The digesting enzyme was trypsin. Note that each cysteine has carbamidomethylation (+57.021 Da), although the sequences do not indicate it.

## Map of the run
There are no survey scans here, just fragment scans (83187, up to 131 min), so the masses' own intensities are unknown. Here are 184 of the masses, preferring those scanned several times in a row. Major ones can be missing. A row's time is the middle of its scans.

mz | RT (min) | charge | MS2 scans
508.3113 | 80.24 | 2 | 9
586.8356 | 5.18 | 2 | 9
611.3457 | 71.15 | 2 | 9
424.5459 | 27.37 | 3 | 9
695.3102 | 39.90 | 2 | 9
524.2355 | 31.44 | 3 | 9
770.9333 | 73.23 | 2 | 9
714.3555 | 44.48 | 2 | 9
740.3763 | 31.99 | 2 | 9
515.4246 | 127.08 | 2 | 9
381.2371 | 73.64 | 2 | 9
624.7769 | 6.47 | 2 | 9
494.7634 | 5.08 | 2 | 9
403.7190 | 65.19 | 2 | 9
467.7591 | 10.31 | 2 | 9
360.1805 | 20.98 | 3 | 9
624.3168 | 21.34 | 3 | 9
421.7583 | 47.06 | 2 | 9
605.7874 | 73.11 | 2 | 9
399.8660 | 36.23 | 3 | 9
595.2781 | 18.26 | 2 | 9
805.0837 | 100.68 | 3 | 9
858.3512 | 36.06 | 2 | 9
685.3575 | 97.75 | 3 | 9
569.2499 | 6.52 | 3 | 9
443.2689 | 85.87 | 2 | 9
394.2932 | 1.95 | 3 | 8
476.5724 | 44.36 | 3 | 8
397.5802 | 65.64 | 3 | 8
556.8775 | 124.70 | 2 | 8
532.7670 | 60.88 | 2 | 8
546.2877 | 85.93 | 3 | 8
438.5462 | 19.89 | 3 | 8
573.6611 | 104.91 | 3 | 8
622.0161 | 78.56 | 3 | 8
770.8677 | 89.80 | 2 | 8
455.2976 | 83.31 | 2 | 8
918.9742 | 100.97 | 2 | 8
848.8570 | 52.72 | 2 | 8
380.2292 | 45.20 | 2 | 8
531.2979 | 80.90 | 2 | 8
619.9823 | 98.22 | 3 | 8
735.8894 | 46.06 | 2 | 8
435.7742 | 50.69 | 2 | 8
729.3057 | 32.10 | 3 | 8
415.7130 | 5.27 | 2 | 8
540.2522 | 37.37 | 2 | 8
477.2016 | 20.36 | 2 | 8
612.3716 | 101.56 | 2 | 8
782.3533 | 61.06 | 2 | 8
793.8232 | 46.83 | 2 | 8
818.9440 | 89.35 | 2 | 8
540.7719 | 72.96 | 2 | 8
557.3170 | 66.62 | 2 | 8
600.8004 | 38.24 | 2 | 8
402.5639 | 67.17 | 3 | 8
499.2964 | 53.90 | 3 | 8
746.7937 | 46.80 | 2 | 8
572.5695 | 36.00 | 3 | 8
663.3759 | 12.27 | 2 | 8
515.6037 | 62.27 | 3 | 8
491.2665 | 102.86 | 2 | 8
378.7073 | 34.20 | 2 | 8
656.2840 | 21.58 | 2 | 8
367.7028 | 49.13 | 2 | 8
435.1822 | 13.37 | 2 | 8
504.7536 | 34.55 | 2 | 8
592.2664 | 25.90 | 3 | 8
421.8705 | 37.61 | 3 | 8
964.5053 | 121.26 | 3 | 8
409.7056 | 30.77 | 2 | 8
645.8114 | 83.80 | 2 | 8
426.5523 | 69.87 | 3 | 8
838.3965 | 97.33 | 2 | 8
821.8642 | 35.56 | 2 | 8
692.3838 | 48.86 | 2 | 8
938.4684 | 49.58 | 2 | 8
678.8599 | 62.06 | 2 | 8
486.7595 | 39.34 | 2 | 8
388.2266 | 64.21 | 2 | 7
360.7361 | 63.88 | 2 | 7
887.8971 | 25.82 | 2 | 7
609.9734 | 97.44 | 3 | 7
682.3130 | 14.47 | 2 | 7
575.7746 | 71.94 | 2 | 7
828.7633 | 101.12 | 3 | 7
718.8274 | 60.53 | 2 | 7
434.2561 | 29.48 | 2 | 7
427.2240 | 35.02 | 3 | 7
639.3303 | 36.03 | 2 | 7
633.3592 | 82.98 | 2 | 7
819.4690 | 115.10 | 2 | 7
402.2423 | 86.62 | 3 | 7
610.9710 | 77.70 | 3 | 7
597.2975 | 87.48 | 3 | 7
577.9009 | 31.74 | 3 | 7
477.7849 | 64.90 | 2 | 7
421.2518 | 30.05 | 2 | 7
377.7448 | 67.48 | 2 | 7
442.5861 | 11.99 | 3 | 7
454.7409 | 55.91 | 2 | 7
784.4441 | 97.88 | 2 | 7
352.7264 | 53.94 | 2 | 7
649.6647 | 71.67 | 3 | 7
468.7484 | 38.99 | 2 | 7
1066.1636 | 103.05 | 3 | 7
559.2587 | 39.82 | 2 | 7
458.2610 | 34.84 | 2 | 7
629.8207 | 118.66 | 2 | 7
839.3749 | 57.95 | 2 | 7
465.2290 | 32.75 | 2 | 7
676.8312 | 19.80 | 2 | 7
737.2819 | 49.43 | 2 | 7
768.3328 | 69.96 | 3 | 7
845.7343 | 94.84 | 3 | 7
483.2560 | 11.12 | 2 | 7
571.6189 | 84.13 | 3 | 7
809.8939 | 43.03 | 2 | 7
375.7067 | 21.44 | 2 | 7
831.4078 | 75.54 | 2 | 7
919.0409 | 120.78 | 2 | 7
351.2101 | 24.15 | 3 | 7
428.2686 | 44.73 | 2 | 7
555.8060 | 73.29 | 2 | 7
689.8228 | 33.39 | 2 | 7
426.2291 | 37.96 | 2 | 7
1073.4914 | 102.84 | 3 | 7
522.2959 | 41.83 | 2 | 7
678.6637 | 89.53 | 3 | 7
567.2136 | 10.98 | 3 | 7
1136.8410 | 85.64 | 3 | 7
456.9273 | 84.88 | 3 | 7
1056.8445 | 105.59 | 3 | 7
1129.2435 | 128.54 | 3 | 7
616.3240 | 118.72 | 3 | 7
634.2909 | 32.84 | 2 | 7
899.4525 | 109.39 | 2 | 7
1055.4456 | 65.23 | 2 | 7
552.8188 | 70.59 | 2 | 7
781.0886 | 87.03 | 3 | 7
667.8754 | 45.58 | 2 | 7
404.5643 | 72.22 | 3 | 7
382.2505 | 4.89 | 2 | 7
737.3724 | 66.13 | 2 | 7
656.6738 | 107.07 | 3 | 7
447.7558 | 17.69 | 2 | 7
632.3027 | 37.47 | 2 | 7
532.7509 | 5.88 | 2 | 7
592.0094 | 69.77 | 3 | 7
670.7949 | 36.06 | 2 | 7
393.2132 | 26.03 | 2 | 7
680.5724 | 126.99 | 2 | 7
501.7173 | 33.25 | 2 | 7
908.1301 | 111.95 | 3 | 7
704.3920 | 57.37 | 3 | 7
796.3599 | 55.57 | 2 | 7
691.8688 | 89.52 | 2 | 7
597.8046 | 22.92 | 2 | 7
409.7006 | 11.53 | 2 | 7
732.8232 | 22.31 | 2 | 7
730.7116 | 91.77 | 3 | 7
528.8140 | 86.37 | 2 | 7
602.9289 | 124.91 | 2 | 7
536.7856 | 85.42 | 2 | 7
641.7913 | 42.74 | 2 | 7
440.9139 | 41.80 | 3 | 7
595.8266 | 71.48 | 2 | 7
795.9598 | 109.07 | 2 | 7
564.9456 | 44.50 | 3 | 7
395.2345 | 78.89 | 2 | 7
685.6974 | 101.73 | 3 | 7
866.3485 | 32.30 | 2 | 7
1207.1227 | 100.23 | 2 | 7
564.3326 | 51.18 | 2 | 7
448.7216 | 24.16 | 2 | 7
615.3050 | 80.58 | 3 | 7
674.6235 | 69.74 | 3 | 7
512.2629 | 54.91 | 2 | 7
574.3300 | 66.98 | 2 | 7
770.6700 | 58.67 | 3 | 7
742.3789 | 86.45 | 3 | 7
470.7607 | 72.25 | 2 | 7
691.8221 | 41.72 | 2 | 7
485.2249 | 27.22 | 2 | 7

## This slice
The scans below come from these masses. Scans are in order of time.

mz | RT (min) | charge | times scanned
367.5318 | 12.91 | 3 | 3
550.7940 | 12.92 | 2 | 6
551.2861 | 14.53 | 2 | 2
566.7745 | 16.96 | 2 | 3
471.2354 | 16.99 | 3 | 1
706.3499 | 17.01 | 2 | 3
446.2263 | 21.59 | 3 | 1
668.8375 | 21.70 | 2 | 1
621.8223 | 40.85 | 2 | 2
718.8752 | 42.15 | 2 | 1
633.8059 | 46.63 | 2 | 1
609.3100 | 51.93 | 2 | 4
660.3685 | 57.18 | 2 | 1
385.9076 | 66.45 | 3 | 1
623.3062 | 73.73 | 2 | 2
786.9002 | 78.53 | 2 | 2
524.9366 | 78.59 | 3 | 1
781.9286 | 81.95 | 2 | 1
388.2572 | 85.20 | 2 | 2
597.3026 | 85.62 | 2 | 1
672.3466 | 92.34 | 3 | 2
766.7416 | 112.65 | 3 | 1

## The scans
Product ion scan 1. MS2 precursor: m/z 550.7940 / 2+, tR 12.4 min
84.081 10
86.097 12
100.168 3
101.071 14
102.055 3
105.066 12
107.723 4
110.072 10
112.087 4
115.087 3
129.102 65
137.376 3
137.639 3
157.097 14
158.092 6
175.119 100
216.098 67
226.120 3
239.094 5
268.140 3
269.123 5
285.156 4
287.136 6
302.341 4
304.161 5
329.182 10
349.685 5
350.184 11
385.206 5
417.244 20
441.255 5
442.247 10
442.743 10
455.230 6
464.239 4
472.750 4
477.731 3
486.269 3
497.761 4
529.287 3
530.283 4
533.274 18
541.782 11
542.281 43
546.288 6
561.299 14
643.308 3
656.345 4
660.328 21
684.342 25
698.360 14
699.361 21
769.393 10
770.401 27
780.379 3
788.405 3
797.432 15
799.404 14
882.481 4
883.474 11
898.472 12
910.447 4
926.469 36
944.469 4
Best hit: GVQRNEIER [very strong, 99%]
Annotated peaks:
mz,ion
86.097,imm L/I
101.071,imm Q
102.055,imm E
112.087,imm R-NH3
129.102,a2
157.097,b2
158.092,y1-NH3
175.119,y1
285.156,b3
287.136,y2-NH3
304.161,y2
417.244,y3
441.255,b4
455.230,b8-NH3(2+)
464.239,y7-NH3(2+)
472.750,y7(2+)
541.782,parent-H2O(2+)
542.281,parent-NH3(2+)
546.288,y4
643.308,y5-NH3
656.345,a6
660.328,y5
684.342,b6
797.432,b7
799.404,y6-NH3
898.472,a8
926.469,b8

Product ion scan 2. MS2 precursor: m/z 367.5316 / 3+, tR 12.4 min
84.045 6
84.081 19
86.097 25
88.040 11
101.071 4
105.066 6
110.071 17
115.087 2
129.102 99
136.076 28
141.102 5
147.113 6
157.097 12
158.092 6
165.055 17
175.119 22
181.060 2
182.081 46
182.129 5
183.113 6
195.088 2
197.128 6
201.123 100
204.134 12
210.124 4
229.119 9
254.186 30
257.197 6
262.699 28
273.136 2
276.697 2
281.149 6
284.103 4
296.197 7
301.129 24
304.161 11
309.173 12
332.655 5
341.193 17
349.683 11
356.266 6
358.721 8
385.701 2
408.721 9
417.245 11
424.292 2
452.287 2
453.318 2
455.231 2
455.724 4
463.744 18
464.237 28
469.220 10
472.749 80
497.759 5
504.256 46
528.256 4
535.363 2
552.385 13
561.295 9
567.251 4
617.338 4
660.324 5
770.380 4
Same neutral mass as scan 1, at another charge and at about the same time. The peaks in common include that scan's b2, y1, y2, y3, y5 and y7(2+).
Best hit: GVQRNEIER [very strong, 99%]
Annotated peaks:
mz,ion
84.045,imm E-H2O
86.097,imm L/I
101.071,imm Q
129.102,a2
157.097,b2
158.092,y1-NH3
175.119,y1
304.161,y2
408.721,y6(2+)
417.245,y3
464.237,y7-NH3(2+)
472.749,y7(2+)
528.256,int(QRNE)
660.324,y5

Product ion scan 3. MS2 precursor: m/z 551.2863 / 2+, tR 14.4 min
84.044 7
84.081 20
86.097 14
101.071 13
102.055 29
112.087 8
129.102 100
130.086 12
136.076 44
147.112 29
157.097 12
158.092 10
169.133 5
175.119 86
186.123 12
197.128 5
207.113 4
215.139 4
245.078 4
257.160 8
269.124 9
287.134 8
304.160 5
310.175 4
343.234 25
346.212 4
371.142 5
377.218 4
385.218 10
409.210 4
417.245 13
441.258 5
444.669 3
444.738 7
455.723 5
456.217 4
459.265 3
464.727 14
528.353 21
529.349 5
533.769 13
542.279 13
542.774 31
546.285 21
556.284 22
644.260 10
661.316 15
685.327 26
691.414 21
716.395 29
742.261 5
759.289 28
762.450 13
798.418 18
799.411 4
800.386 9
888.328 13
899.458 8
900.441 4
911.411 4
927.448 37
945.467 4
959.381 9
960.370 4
Relative to scan 1, the neutral mass is about 0.98 Da heavier. Shared peaks include scan 1's b2, b4, y1, y2, y3 and y4. Shifted by that mass: that scan's b6 to 685.327, b7 to 798.418, b8 to 927.448, y5 to 661.316.
Best hit: GVQRN(+0.98)EIER [very strong, 99%]
Annotated peaks:
mz,ion
84.044,imm E-H2O
86.097,imm L/I
101.071,imm Q
102.055,imm E
112.087,imm R-NH3
129.102,a2
157.097,b2
158.092,y1-NH3
175.119,y1
245.078,int(N(+0.98)E)
257.160,a3
287.134,y2-NH3
304.160,y2
409.210,y6(2+)
417.245,y3
441.258,b4
455.723,b8-NH3(2+)
464.727,y7-NH3(2+)
542.279,parent-H2O(2+)
542.774,parent-NH3(2+)
546.285,y4
556.284,b5
661.316,y5
685.327,b6
798.418,b7
799.411,y6-H2O
800.386,y6-NH3
899.458,a8
927.448,b8
945.467,y7

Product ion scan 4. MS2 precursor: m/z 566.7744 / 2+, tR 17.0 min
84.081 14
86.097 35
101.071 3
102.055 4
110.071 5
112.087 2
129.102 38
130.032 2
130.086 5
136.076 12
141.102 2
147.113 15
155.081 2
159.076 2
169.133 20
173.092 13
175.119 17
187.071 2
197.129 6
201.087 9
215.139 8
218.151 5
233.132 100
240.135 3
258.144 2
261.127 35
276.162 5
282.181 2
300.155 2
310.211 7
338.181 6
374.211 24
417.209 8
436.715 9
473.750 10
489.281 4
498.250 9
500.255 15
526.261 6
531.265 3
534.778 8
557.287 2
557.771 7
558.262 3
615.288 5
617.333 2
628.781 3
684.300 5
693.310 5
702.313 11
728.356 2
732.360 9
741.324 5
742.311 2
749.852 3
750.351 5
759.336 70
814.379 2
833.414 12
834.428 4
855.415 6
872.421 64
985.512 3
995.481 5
Best hit: M(+15.99)ILGSDSHTR [very strong, 99%]
Annotated peaks:
mz,ion
86.097,imm L/I
110.071,imm H
112.087,imm R-NH3
175.119,y1
197.129,b2-CH4SO
233.132,a2
240.135,int(LGS-H2O)
258.144,int(LGS)
261.127,b2
276.162,y2
310.211,b3-CH4SO
374.211,b3
436.715,y8(2+)
500.255,y4
534.778,parent-CH4SO(2+)
557.771,parent-H2O(2+)
558.262,parent-NH3(2+)
615.288,y5
684.300,y6-H2O
702.313,y6
741.324,y7-H2O
742.311,y7-NH3
759.336,y7
872.421,y8
985.512,y9

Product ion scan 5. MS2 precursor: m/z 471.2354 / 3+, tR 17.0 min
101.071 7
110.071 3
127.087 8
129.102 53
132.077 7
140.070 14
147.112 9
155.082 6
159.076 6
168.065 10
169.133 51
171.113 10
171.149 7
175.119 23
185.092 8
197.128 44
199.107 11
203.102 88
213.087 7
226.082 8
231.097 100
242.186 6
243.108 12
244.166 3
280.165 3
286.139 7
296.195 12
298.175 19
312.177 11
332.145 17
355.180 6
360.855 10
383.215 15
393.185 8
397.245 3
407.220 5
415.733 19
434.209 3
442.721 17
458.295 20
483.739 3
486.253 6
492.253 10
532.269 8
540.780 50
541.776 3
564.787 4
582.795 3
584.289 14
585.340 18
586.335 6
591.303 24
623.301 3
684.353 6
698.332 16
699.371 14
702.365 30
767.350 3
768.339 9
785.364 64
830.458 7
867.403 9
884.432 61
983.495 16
Best hit: TETPVVSNNSAHR [very strong, 99%]
Annotated peaks:
mz,ion
110.071,imm H
159.076,int(SA)
169.133,int(PV-CO)
171.113,int(TP-CO)
175.119,y1
197.128,int(PV)
199.107,int(TP)
203.102,a2
213.087,b2-H2O
231.097,b2
280.165,int(TPV-H2O)
296.195,int(PVV)
298.175,int(TPV)
312.177,y2
332.145,b3
360.855,y10(3+)
383.215,y3
393.185,y7(2+)
397.245,int(TPVV)
434.209,y8-NH3(2+)
442.721,y8(2+)
483.739,y9-NH3(2+)
492.253,y9(2+)
532.269,y10-NH3(2+)
540.780,y10(2+)
582.795,y11-NH3(2+)
584.289,y5
591.303,y11(2+)
698.332,y6
767.350,y7-H2O
768.339,y7-NH3
785.364,y7
867.403,y8-NH3
884.432,y8
983.495,y9

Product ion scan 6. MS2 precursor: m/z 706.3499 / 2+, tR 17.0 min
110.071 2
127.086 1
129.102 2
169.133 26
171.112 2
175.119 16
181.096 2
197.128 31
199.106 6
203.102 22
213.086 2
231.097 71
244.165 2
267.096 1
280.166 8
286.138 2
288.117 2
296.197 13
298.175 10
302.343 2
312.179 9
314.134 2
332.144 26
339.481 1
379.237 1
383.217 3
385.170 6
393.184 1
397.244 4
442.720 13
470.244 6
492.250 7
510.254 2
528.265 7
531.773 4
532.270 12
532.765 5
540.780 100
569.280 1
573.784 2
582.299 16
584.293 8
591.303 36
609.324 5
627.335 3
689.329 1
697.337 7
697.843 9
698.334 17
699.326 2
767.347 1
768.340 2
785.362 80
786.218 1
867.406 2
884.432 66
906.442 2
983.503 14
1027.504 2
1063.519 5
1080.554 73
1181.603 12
Same neutral mass as scan 5, at another charge and at about the same time. Shared peaks include that scan's y7, y7(2+), y8, y8(2+), y9, y9(2+), y10(2+) and y11(2+).
Best hit: TETPVVSNNSAHR [very strong, 99%]
Annotated peaks:
mz,ion
110.071,imm H
169.133,int(PV-CO)
171.112,int(TP-CO)
175.119,y1
181.096,int(TP-H2O)
197.128,int(PV)
199.106,int(TP)
203.102,a2
213.086,b2-H2O
231.097,b2
280.166,int(TPV-H2O)
296.197,int(PVV)
298.175,int(TPV)
312.179,y2
314.134,b3-H2O
332.144,b3
383.217,y3
393.184,y7(2+)
397.244,int(TPVV)
442.720,y8(2+)
470.244,y4
492.250,y9(2+)
510.254,b5-H2O
528.265,b5
531.773,y10-H2O(2+)
532.270,y10-NH3(2+)
540.780,y10(2+)
582.299,y11-H2O(2+)
584.293,y5
591.303,y11(2+)
609.324,b6-H2O
627.335,b6
697.337,parent-H2O(2+)
697.843,parent-NH3(2+)
698.334,y6
767.347,y7-H2O
768.340,y7-NH3
785.362,y7
867.406,y8-NH3
884.432,y8
983.503,y9
1063.519,y10-NH3
1080.554,y10
1181.603,y11

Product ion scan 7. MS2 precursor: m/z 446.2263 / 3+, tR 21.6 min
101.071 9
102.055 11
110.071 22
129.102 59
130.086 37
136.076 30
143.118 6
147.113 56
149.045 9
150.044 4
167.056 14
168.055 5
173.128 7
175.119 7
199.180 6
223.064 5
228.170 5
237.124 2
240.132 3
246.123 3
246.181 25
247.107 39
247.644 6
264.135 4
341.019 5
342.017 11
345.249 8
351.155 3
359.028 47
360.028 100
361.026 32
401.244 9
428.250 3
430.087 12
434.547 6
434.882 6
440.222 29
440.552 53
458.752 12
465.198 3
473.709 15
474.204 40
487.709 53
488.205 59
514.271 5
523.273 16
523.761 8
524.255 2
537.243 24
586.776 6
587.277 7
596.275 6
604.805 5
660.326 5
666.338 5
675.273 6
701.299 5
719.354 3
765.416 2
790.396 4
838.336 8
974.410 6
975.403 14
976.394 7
Best hit: QYEDRYHVVK [very strong, 99%]
Annotated peaks:
mz,ion
101.071,a1
102.055,imm E
110.071,imm H
129.102,y1-H2O
130.086,y1-NH3
136.076,imm Y
147.113,y1
173.128,y3(2+)
228.170,y2-H2O
246.181,y2
264.135,a2
345.249,y3
401.244,y6(2+)
440.222,parent-H2O(3+)
440.552,parent-NH3(3+)
458.752,y7(2+)
487.709,b7-H2O(2+)
488.205,b7-NH3(2+)
514.271,y8-H2O(2+)
523.273,y8(2+)
537.243,b8-H2O(2+)
586.776,b9-H2O(2+)
587.277,b9-H2O(2+) isotope
604.805,y9(2+)
675.273,b5-NH3
838.336,b6-NH3
974.410,b7-H2O
975.403,b7-NH3

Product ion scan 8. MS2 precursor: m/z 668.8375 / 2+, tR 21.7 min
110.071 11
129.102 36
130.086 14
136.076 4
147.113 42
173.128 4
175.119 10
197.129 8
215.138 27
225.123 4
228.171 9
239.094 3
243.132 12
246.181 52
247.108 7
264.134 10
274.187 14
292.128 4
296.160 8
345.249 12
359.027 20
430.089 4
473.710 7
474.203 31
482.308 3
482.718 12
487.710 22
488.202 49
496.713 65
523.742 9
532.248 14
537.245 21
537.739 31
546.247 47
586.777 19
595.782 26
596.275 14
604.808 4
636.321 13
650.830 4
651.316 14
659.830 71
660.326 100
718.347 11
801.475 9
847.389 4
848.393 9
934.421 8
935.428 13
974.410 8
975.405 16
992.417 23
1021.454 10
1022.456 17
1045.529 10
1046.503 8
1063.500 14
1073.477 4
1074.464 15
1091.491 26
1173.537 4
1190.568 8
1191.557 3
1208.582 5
Same neutral mass as scan 7, at another charge and at about the same time. Shared peaks include that scan's y1, y2, y3 and y9(2+).
Best hit: QYEDRYHVVK [very strong, 99%]
Annotated peaks:
mz,ion
110.071,imm H
129.102,y1-H2O
130.086,y1-NH3
136.076,imm Y
147.113,y1
228.171,y2-H2O
246.181,y2
264.134,a2
292.128,b2
345.249,y3
482.308,y4
487.710,b7-H2O(2+)
488.202,b7-NH3(2+)
496.713,b7(2+)
537.245,b8-H2O(2+)
537.739,b8-NH3(2+)
546.247,b8(2+)
586.777,b9-H2O(2+)
595.782,b9(2+)
604.808,y9(2+)
659.830,parent-H2O(2+)
660.326,parent-NH3(2+)
801.475,y6
974.410,b7-H2O
975.405,b7-NH3
992.417,b7
1045.529,y8
1063.500,a8
1073.477,b8-H2O
1074.464,b8-NH3
1091.491,b8
1173.537,b9-NH3
1190.568,b9
1191.557,y9-NH3

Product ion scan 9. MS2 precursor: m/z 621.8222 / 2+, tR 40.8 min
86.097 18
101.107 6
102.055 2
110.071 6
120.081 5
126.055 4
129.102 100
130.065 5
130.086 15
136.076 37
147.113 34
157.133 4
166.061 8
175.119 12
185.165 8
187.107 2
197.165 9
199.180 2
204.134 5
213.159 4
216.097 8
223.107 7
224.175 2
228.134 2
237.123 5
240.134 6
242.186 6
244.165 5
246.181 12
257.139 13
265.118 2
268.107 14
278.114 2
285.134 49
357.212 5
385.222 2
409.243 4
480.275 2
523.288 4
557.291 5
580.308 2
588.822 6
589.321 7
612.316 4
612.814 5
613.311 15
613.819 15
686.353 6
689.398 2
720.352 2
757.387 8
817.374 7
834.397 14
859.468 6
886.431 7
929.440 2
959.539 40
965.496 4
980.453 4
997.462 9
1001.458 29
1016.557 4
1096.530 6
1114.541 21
Best hit: KIADENYYVK [strong, 85%]; alternatively KIDAENYYVK [very weak, 10%]
Two adjacent residues could be the other way round.
Annotated peaks for the first candidate:
mz,ion
86.097,imm L/I
101.107,a1
102.055,imm E
129.102,y1-H2O
130.086,y1-NH3
136.076,imm Y
147.113,y1
224.175,b2-H2O
242.186,b2
246.181,y2
409.243,y3
557.291,b5
612.814,parent-H2O(2+)
613.311,parent-NH3(2+)
613.819,parent-NH3(2+) isotope
686.353,y5
817.374,b7-NH3
834.397,b7
997.462,b8
1001.458,y8
1096.530,b9
1114.541,y9

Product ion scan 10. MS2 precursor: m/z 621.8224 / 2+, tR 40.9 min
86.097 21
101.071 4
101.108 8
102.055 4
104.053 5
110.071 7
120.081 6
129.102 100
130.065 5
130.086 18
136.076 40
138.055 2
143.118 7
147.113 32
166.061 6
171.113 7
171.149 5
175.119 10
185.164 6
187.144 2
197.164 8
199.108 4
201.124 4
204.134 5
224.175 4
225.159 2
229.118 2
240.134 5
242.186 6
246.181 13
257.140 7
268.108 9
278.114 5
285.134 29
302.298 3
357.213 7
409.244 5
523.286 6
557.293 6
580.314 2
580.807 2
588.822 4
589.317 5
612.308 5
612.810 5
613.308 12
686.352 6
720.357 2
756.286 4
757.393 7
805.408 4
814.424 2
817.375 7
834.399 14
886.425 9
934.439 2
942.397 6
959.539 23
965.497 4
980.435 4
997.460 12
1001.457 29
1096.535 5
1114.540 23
Same precursor as scan 9 and at about the same time. Recurring here: that scan's b8, b9, y1, y2, y3, y5, y8 and y9.
Best hit: KIADENYYVK [strong, 90%]
Annotated peaks:
mz,ion
86.097,imm L/I
101.108,a1
102.055,imm E
129.102,y1-H2O
130.086,y1-NH3
136.076,imm Y
147.113,y1
224.175,b2-H2O
225.159,b2-NH3
242.186,b2
246.181,y2
278.114,int(NY)
409.244,y3
557.293,b5
612.810,parent-H2O(2+)
613.308,parent-NH3(2+)
686.352,y5
817.375,b7-NH3
834.399,b7
980.435,b8-NH3
997.460,b8
1001.457,y8
1096.535,b9
1114.540,y9

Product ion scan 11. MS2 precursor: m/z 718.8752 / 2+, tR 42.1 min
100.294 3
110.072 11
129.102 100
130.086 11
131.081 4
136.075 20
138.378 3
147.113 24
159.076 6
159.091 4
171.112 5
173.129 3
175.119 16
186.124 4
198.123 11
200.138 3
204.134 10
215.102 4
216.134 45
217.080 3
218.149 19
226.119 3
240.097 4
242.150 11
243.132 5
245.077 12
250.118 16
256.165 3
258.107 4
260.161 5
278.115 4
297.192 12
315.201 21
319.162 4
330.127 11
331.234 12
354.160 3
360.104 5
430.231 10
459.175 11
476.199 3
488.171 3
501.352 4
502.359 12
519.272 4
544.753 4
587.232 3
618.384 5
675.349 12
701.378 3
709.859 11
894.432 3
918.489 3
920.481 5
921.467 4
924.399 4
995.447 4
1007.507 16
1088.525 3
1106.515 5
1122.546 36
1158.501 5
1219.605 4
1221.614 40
Best hit: SKVDSGNMTSVLAK [very strong, 99%]
Annotated peaks:
mz,ion
129.102,y1-H2O
130.086,y1-NH3
147.113,y1
198.123,b2-H2O
200.138,y2-H2O
215.102,int(VD)
216.134,b2
218.149,y2
297.192,b3-H2O
315.201,b3
331.234,y3
430.231,b4
544.753,b11-H2O(2+)
618.384,y6
675.349,y13(2+)
709.859,parent-H2O(2+)
920.481,y9
1007.507,y10
1106.515,b11
1122.546,y11
1219.605,b12
1221.614,y12

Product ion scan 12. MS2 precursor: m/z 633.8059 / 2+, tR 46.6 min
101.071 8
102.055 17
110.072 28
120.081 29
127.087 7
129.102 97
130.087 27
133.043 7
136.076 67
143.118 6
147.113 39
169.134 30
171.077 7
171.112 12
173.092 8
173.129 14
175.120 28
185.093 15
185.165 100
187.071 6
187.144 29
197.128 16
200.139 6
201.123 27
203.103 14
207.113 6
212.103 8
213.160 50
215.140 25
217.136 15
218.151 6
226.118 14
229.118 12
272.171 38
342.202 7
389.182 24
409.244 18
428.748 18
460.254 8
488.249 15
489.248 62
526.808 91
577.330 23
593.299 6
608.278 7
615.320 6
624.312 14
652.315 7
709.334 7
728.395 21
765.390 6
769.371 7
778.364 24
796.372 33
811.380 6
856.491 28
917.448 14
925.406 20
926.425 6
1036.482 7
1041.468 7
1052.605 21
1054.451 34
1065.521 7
Best hit: LVEESGYPNMK [very strong, 99%]
Annotated peaks:
mz,ion
102.055,imm E
129.102,y1-H2O
130.087,y1-NH3
136.076,imm Y
147.113,y1
185.165,a2
213.160,b2
342.202,b3
489.248,y4
652.315,y5
709.334,y6
778.364,b7
796.372,y7
925.406,y8
1054.451,y9

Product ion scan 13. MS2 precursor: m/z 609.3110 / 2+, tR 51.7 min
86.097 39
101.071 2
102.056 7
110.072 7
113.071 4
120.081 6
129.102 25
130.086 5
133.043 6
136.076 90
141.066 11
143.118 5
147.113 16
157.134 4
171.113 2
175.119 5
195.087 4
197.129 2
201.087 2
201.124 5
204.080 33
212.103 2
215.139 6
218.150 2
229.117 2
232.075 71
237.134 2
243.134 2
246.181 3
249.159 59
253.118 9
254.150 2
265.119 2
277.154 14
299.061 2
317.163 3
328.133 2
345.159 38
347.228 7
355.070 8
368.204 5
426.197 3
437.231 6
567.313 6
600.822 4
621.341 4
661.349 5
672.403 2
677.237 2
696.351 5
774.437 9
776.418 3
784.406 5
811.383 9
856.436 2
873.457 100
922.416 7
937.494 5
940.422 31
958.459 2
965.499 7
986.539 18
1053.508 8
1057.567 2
Best hit: CALPNRPGVYA [strong, 95%]
Annotated peaks:
mz,ion
86.097,imm L/I
133.043,a1
136.076,imm Y
204.080,a2
212.103,int(PN)
232.075,b2
253.118,y2
254.150,int(PGV)
317.163,a3
345.159,b3
368.204,int(PNR)
437.231,y8(2+)
856.436,y8-NH3
873.457,y8
965.499,b9
986.539,y9
1057.567,y10

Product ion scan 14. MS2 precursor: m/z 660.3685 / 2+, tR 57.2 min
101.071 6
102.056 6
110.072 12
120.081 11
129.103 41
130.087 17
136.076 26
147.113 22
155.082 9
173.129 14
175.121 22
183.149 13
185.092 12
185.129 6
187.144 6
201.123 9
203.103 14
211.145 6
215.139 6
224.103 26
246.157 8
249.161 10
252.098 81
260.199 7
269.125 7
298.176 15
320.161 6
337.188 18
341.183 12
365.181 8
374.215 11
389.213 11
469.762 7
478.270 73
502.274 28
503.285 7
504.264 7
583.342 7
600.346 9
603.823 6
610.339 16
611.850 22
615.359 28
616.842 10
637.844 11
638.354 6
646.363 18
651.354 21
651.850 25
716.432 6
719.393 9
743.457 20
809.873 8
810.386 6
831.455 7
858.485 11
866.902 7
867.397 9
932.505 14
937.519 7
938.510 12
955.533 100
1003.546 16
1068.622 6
Best hit: TTIATDTIINQK isolated at M+1 [very strong, 99%]
Annotated peaks:
mz,ion
101.071,imm Q
129.103,y1-H2O
130.087,y1-NH3
147.113,y1
185.092,b2-H2O
203.103,b2
298.176,b3-H2O
389.213,y3
502.274,y9(2+)
651.354,parent-NH3(2+)
651.850,parent-NH3(2+) isotope
716.432,y6
831.455,y7
932.505,y8
1003.546,y9

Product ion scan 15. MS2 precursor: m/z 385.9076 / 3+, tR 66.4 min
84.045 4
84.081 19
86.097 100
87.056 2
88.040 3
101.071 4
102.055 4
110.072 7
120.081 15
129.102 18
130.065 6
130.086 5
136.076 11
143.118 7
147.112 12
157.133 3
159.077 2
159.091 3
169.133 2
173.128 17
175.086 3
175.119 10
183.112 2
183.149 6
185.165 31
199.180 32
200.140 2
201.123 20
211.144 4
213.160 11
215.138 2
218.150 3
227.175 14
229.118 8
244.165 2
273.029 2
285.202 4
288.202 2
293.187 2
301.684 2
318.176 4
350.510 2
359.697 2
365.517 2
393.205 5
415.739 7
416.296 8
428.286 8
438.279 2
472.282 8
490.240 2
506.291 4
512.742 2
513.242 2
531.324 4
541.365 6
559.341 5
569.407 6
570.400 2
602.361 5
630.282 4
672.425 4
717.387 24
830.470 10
Best hit: VLLLDADIRK [weak, 50%]; alternatively VLLIDADLRK [weak, 50%]
Mass alone cannot separate the I and L versions.
Annotated peaks for the first candidate:
mz,ion
84.081,imm K-NH3
86.097,imm L/I
88.040,imm D
129.102,y1-H2O
130.086,y1-NH3
147.112,y1
185.165,a2
199.180,int(LL-CO)
200.140,y3-NH3(2+)
201.123,int(LD-CO)
213.160,b2
227.175,int(LL)
229.118,int(LD)
285.202,y2-H2O
301.684,y5(2+)
415.739,y7(2+)
416.296,y3
472.282,y8(2+)
531.324,y4
602.361,y5
717.387,y6
830.470,y7

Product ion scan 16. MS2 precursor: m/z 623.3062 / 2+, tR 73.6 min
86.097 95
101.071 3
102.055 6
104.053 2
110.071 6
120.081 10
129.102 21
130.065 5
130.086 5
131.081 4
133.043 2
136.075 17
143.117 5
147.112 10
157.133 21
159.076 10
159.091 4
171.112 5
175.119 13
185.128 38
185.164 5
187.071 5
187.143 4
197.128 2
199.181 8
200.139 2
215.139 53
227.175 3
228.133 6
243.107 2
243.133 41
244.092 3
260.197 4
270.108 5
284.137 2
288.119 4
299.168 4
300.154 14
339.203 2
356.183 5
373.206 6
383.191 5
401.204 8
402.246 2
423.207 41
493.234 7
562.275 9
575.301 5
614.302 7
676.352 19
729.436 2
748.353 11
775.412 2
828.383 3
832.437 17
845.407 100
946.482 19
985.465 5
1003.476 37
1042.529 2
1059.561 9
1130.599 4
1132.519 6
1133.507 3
Best hit: LEGTPWCNLR [very strong, 99%]
Annotated peaks:
mz,ion
86.097,imm L/I
102.055,imm E
131.081,int(GT-CO)
133.043,imm C(cam)
159.076,int(GT)
159.091,imm W
175.119,y1
187.071,int(EG)
200.139,int(NL-CO)
215.139,a2
228.133,int(NL)
243.133,b2
270.108,int(EGT-H2O)
284.137,int(PW)
288.119,int(EGT)
300.154,b3
373.206,a4
383.191,b4-H2O
401.204,b4
402.246,y3
423.207,y6(2+)
493.234,y8-H2O(2+)
562.275,y4
614.302,parent-H2O(2+)
748.353,y5
828.383,y6-NH3
845.407,y6
985.465,y8-H2O
1003.476,y8
1132.519,y9

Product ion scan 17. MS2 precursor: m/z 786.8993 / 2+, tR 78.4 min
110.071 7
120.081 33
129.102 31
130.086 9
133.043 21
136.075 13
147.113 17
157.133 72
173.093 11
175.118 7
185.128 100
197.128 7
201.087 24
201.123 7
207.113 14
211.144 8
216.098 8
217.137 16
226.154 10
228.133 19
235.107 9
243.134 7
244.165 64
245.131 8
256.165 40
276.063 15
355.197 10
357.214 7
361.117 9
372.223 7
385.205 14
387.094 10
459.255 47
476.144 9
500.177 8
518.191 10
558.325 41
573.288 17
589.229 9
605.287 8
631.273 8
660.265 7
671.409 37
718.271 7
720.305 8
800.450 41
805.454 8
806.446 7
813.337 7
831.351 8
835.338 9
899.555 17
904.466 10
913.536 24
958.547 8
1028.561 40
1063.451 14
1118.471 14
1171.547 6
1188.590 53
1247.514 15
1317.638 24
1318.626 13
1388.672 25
Best hit: ALAECDLEIVSQPK [very strong, 99%]
Annotated peaks:
mz,ion
129.102,y1-H2O
130.086,y1-NH3
133.043,imm C(cam)
147.113,y1
157.133,a2
173.093,int(AE-CO)
185.128,b2
201.087,int(AE)
216.098,int(SQ)
226.154,y2-H2O
243.134,int(LE)
244.165,y2
256.165,b3
276.063,int(CD)
355.197,y3-NH3
357.214,a4
361.117,int(AEC)
372.223,y3
385.205,b4
459.255,y4
476.144,int(AECD)
518.191,int(ECDL)
558.325,y5
660.265,b6
671.409,y6
800.450,y7
913.536,y8
1028.561,y9
1188.590,y10
1317.638,y11
1388.672,y12

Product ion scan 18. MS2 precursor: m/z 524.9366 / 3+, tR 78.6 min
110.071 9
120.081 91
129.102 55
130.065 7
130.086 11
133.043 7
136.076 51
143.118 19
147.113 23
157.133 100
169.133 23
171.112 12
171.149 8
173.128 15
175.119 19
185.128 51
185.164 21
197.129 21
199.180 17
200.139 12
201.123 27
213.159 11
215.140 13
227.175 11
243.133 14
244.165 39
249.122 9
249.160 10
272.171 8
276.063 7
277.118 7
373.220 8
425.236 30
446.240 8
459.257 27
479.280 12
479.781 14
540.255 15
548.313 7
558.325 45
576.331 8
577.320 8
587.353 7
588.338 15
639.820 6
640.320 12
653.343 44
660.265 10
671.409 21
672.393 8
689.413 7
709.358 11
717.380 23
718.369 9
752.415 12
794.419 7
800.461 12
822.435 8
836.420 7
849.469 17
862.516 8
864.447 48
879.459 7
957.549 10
Same neutral mass as scan 17, at another charge and at about the same time. Recurring here: scan 17's b2, b6, y1, y2, y4, y5 and y6.
Best hit: ALAECDLEIVSQPK [very strong, 99%]
Annotated peaks:
mz,ion
129.102,y1-H2O
130.086,y1-NH3
133.043,imm C(cam)
147.113,y1
157.133,a2
185.128,b2
244.165,y2
459.257,y4
558.325,y5
660.265,b6
671.409,y6

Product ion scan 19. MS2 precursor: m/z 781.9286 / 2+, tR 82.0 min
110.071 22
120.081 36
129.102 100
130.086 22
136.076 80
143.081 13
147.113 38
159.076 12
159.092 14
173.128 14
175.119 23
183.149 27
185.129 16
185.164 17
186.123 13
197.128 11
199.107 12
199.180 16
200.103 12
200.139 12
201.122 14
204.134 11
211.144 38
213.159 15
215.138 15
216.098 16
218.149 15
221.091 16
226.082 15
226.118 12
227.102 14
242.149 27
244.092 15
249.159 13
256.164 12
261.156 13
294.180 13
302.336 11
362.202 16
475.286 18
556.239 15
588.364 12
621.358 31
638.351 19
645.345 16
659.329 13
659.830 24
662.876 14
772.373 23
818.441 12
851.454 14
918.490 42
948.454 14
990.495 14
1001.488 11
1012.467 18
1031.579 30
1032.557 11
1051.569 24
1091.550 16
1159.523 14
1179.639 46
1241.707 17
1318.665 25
Best hit: AALQGASLNVYINTK [very strong, 99%]
Annotated peaks:
mz,ion
129.102,y1-H2O
130.086,y1-NH3
136.076,imm Y
143.081,b2
147.113,y1
216.098,int(GAS)
256.164,b3
362.202,y3
475.286,y4
638.351,y5
645.345,y12-H2O(2+)
851.454,y7
1051.569,y9
1179.639,y11

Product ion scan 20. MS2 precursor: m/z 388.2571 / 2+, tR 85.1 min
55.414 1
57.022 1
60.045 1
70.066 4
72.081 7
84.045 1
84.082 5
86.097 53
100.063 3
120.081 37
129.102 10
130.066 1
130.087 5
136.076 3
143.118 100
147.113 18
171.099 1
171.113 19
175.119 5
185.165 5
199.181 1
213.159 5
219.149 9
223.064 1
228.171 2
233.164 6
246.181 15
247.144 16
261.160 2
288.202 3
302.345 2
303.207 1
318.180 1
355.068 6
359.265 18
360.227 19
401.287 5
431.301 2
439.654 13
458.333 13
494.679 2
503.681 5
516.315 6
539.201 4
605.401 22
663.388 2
Best hit: GLFVLVK [weak, 40%]; alternatively GIFVLVK [weak, 40%]
Mass alone cannot separate the I and L versions.
Annotated peaks for the first candidate:
mz,ion
72.081,imm V
84.082,imm K-NH3
86.097,imm L/I
120.081,imm F
129.102,y1-H2O
130.087,y1-NH3
143.118,a2
147.113,y1
171.113,b2
185.165,int(VL-CO)
213.159,int(VL)
219.149,int(FV-CO)
228.171,y2-H2O
233.164,int(LF-CO)
246.181,y2
247.144,int(FV)
261.160,int(LF)
303.207,y5(2+)
318.180,b3
359.265,y3
360.227,int(LFV)
458.333,y4
605.401,y5

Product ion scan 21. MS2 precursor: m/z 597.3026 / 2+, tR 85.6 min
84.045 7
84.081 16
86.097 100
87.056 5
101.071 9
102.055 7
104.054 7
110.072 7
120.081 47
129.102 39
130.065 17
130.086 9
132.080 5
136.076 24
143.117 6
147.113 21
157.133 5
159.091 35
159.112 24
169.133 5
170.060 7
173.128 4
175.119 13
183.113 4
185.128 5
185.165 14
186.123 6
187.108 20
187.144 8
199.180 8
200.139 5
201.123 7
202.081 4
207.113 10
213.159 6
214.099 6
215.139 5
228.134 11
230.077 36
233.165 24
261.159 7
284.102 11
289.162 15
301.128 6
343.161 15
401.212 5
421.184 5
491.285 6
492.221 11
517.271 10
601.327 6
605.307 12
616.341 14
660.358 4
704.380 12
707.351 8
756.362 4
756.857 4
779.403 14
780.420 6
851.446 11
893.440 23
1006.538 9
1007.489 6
Best hit: DNLFVIACNK [very strong, 99%]
Annotated peaks:
mz,ion
84.081,imm K-NH3
86.097,imm L/I
87.056,imm N
120.081,imm F
129.102,y1-H2O
130.086,y1-NH3
147.113,y1
202.081,a2
230.077,b2
261.159,y2
343.161,b3
421.184,y3
492.221,y4
605.307,y5
704.380,y6
851.446,y7
Further peaks fit a co-eluting peptide: SVINYVLDNR (2+), giving y1 175.119, b2 187.108, y2 289.162, y4 517.271, y5 616.341, y6 779.403, y8 1006.538

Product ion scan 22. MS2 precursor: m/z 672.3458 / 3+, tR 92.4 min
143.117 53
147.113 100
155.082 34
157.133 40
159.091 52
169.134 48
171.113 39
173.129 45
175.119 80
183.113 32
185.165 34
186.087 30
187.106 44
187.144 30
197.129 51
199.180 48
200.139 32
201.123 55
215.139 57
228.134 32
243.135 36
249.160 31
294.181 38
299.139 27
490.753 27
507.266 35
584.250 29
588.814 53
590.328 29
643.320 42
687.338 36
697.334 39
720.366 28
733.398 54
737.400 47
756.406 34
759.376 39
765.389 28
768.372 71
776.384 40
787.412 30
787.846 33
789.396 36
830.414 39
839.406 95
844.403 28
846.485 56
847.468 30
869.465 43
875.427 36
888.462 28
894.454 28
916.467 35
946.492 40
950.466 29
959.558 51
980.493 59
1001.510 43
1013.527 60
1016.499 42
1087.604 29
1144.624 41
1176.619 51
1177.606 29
Best hit: M(+15.99)GHIELAAPVSHIWYFK [very strong, 98%]
Annotated peaks:
mz,ion
147.113,y1
159.091,imm W
294.181,y2
490.753,y7(2+)
584.250,b5
588.814,y9(2+)
643.320,y4
697.334,b6
756.406,y5
768.372,b7
839.406,b8
980.493,y7
1176.619,y9

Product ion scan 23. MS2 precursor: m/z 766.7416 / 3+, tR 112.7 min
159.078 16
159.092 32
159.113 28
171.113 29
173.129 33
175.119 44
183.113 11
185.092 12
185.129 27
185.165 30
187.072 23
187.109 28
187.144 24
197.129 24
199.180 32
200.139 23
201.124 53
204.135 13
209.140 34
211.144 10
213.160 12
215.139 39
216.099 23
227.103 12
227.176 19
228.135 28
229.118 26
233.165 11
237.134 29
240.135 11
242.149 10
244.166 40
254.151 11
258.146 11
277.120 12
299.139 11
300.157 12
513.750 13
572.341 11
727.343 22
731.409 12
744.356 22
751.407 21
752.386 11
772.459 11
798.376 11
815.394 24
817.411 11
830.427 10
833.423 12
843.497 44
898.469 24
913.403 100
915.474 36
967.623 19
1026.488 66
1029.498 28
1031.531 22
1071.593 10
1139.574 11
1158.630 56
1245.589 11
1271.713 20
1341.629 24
Best hit: HVLDDFADLLSDIATVEKAPK isolated at M+1 [very strong, 99%]
Annotated peaks:
mz,ion
209.140,a2
237.134,b2
244.166,y2
300.157,int(ADL)
513.750,b9(2+)
572.341,y5
727.343,b6
772.459,y7
798.376,b7
843.497,y8
913.403,b8
1026.488,b9
1071.593,y10
1139.574,b10
1158.630,y11
1271.713,y12
1341.629,b12

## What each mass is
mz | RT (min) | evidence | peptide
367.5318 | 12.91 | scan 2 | GVQRNEIER
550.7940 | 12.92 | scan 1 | GVQRNEIER
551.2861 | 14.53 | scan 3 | GVQRN(+0.98)EIER
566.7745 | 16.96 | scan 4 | M(+15.99)ILGSDSHTR
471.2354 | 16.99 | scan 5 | TETPVVSNNSAHR
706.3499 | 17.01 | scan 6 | TETPVVSNNSAHR
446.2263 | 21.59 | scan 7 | QYEDRYHVVK
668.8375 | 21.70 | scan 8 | QYEDRYHVVK
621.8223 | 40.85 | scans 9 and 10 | KIADENYYVK
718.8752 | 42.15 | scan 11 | SKVDSGNMTSVLAK
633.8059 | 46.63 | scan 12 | LVEESGYPNMK
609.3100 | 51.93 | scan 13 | CALPNRPGVYA
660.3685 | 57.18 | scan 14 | TTIATDTIINQK isolated at M+1
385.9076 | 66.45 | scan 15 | VLLLDADIRK (I or L uncertain)
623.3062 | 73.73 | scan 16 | LEGTPWCNLR
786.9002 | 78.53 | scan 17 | ALAECDLEIVSQPK
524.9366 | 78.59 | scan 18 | ALAECDLEIVSQPK
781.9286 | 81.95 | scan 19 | AALQGASLNVYINTK
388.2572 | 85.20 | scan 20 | GLFVLVK (only a guess)
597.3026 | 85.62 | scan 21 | DNLFVIACNK
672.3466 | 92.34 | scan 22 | M(+15.99)GHIELAAPVSHIWYFK
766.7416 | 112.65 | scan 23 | HVLDDFADLLSDIATVEKAPK isolated at M+1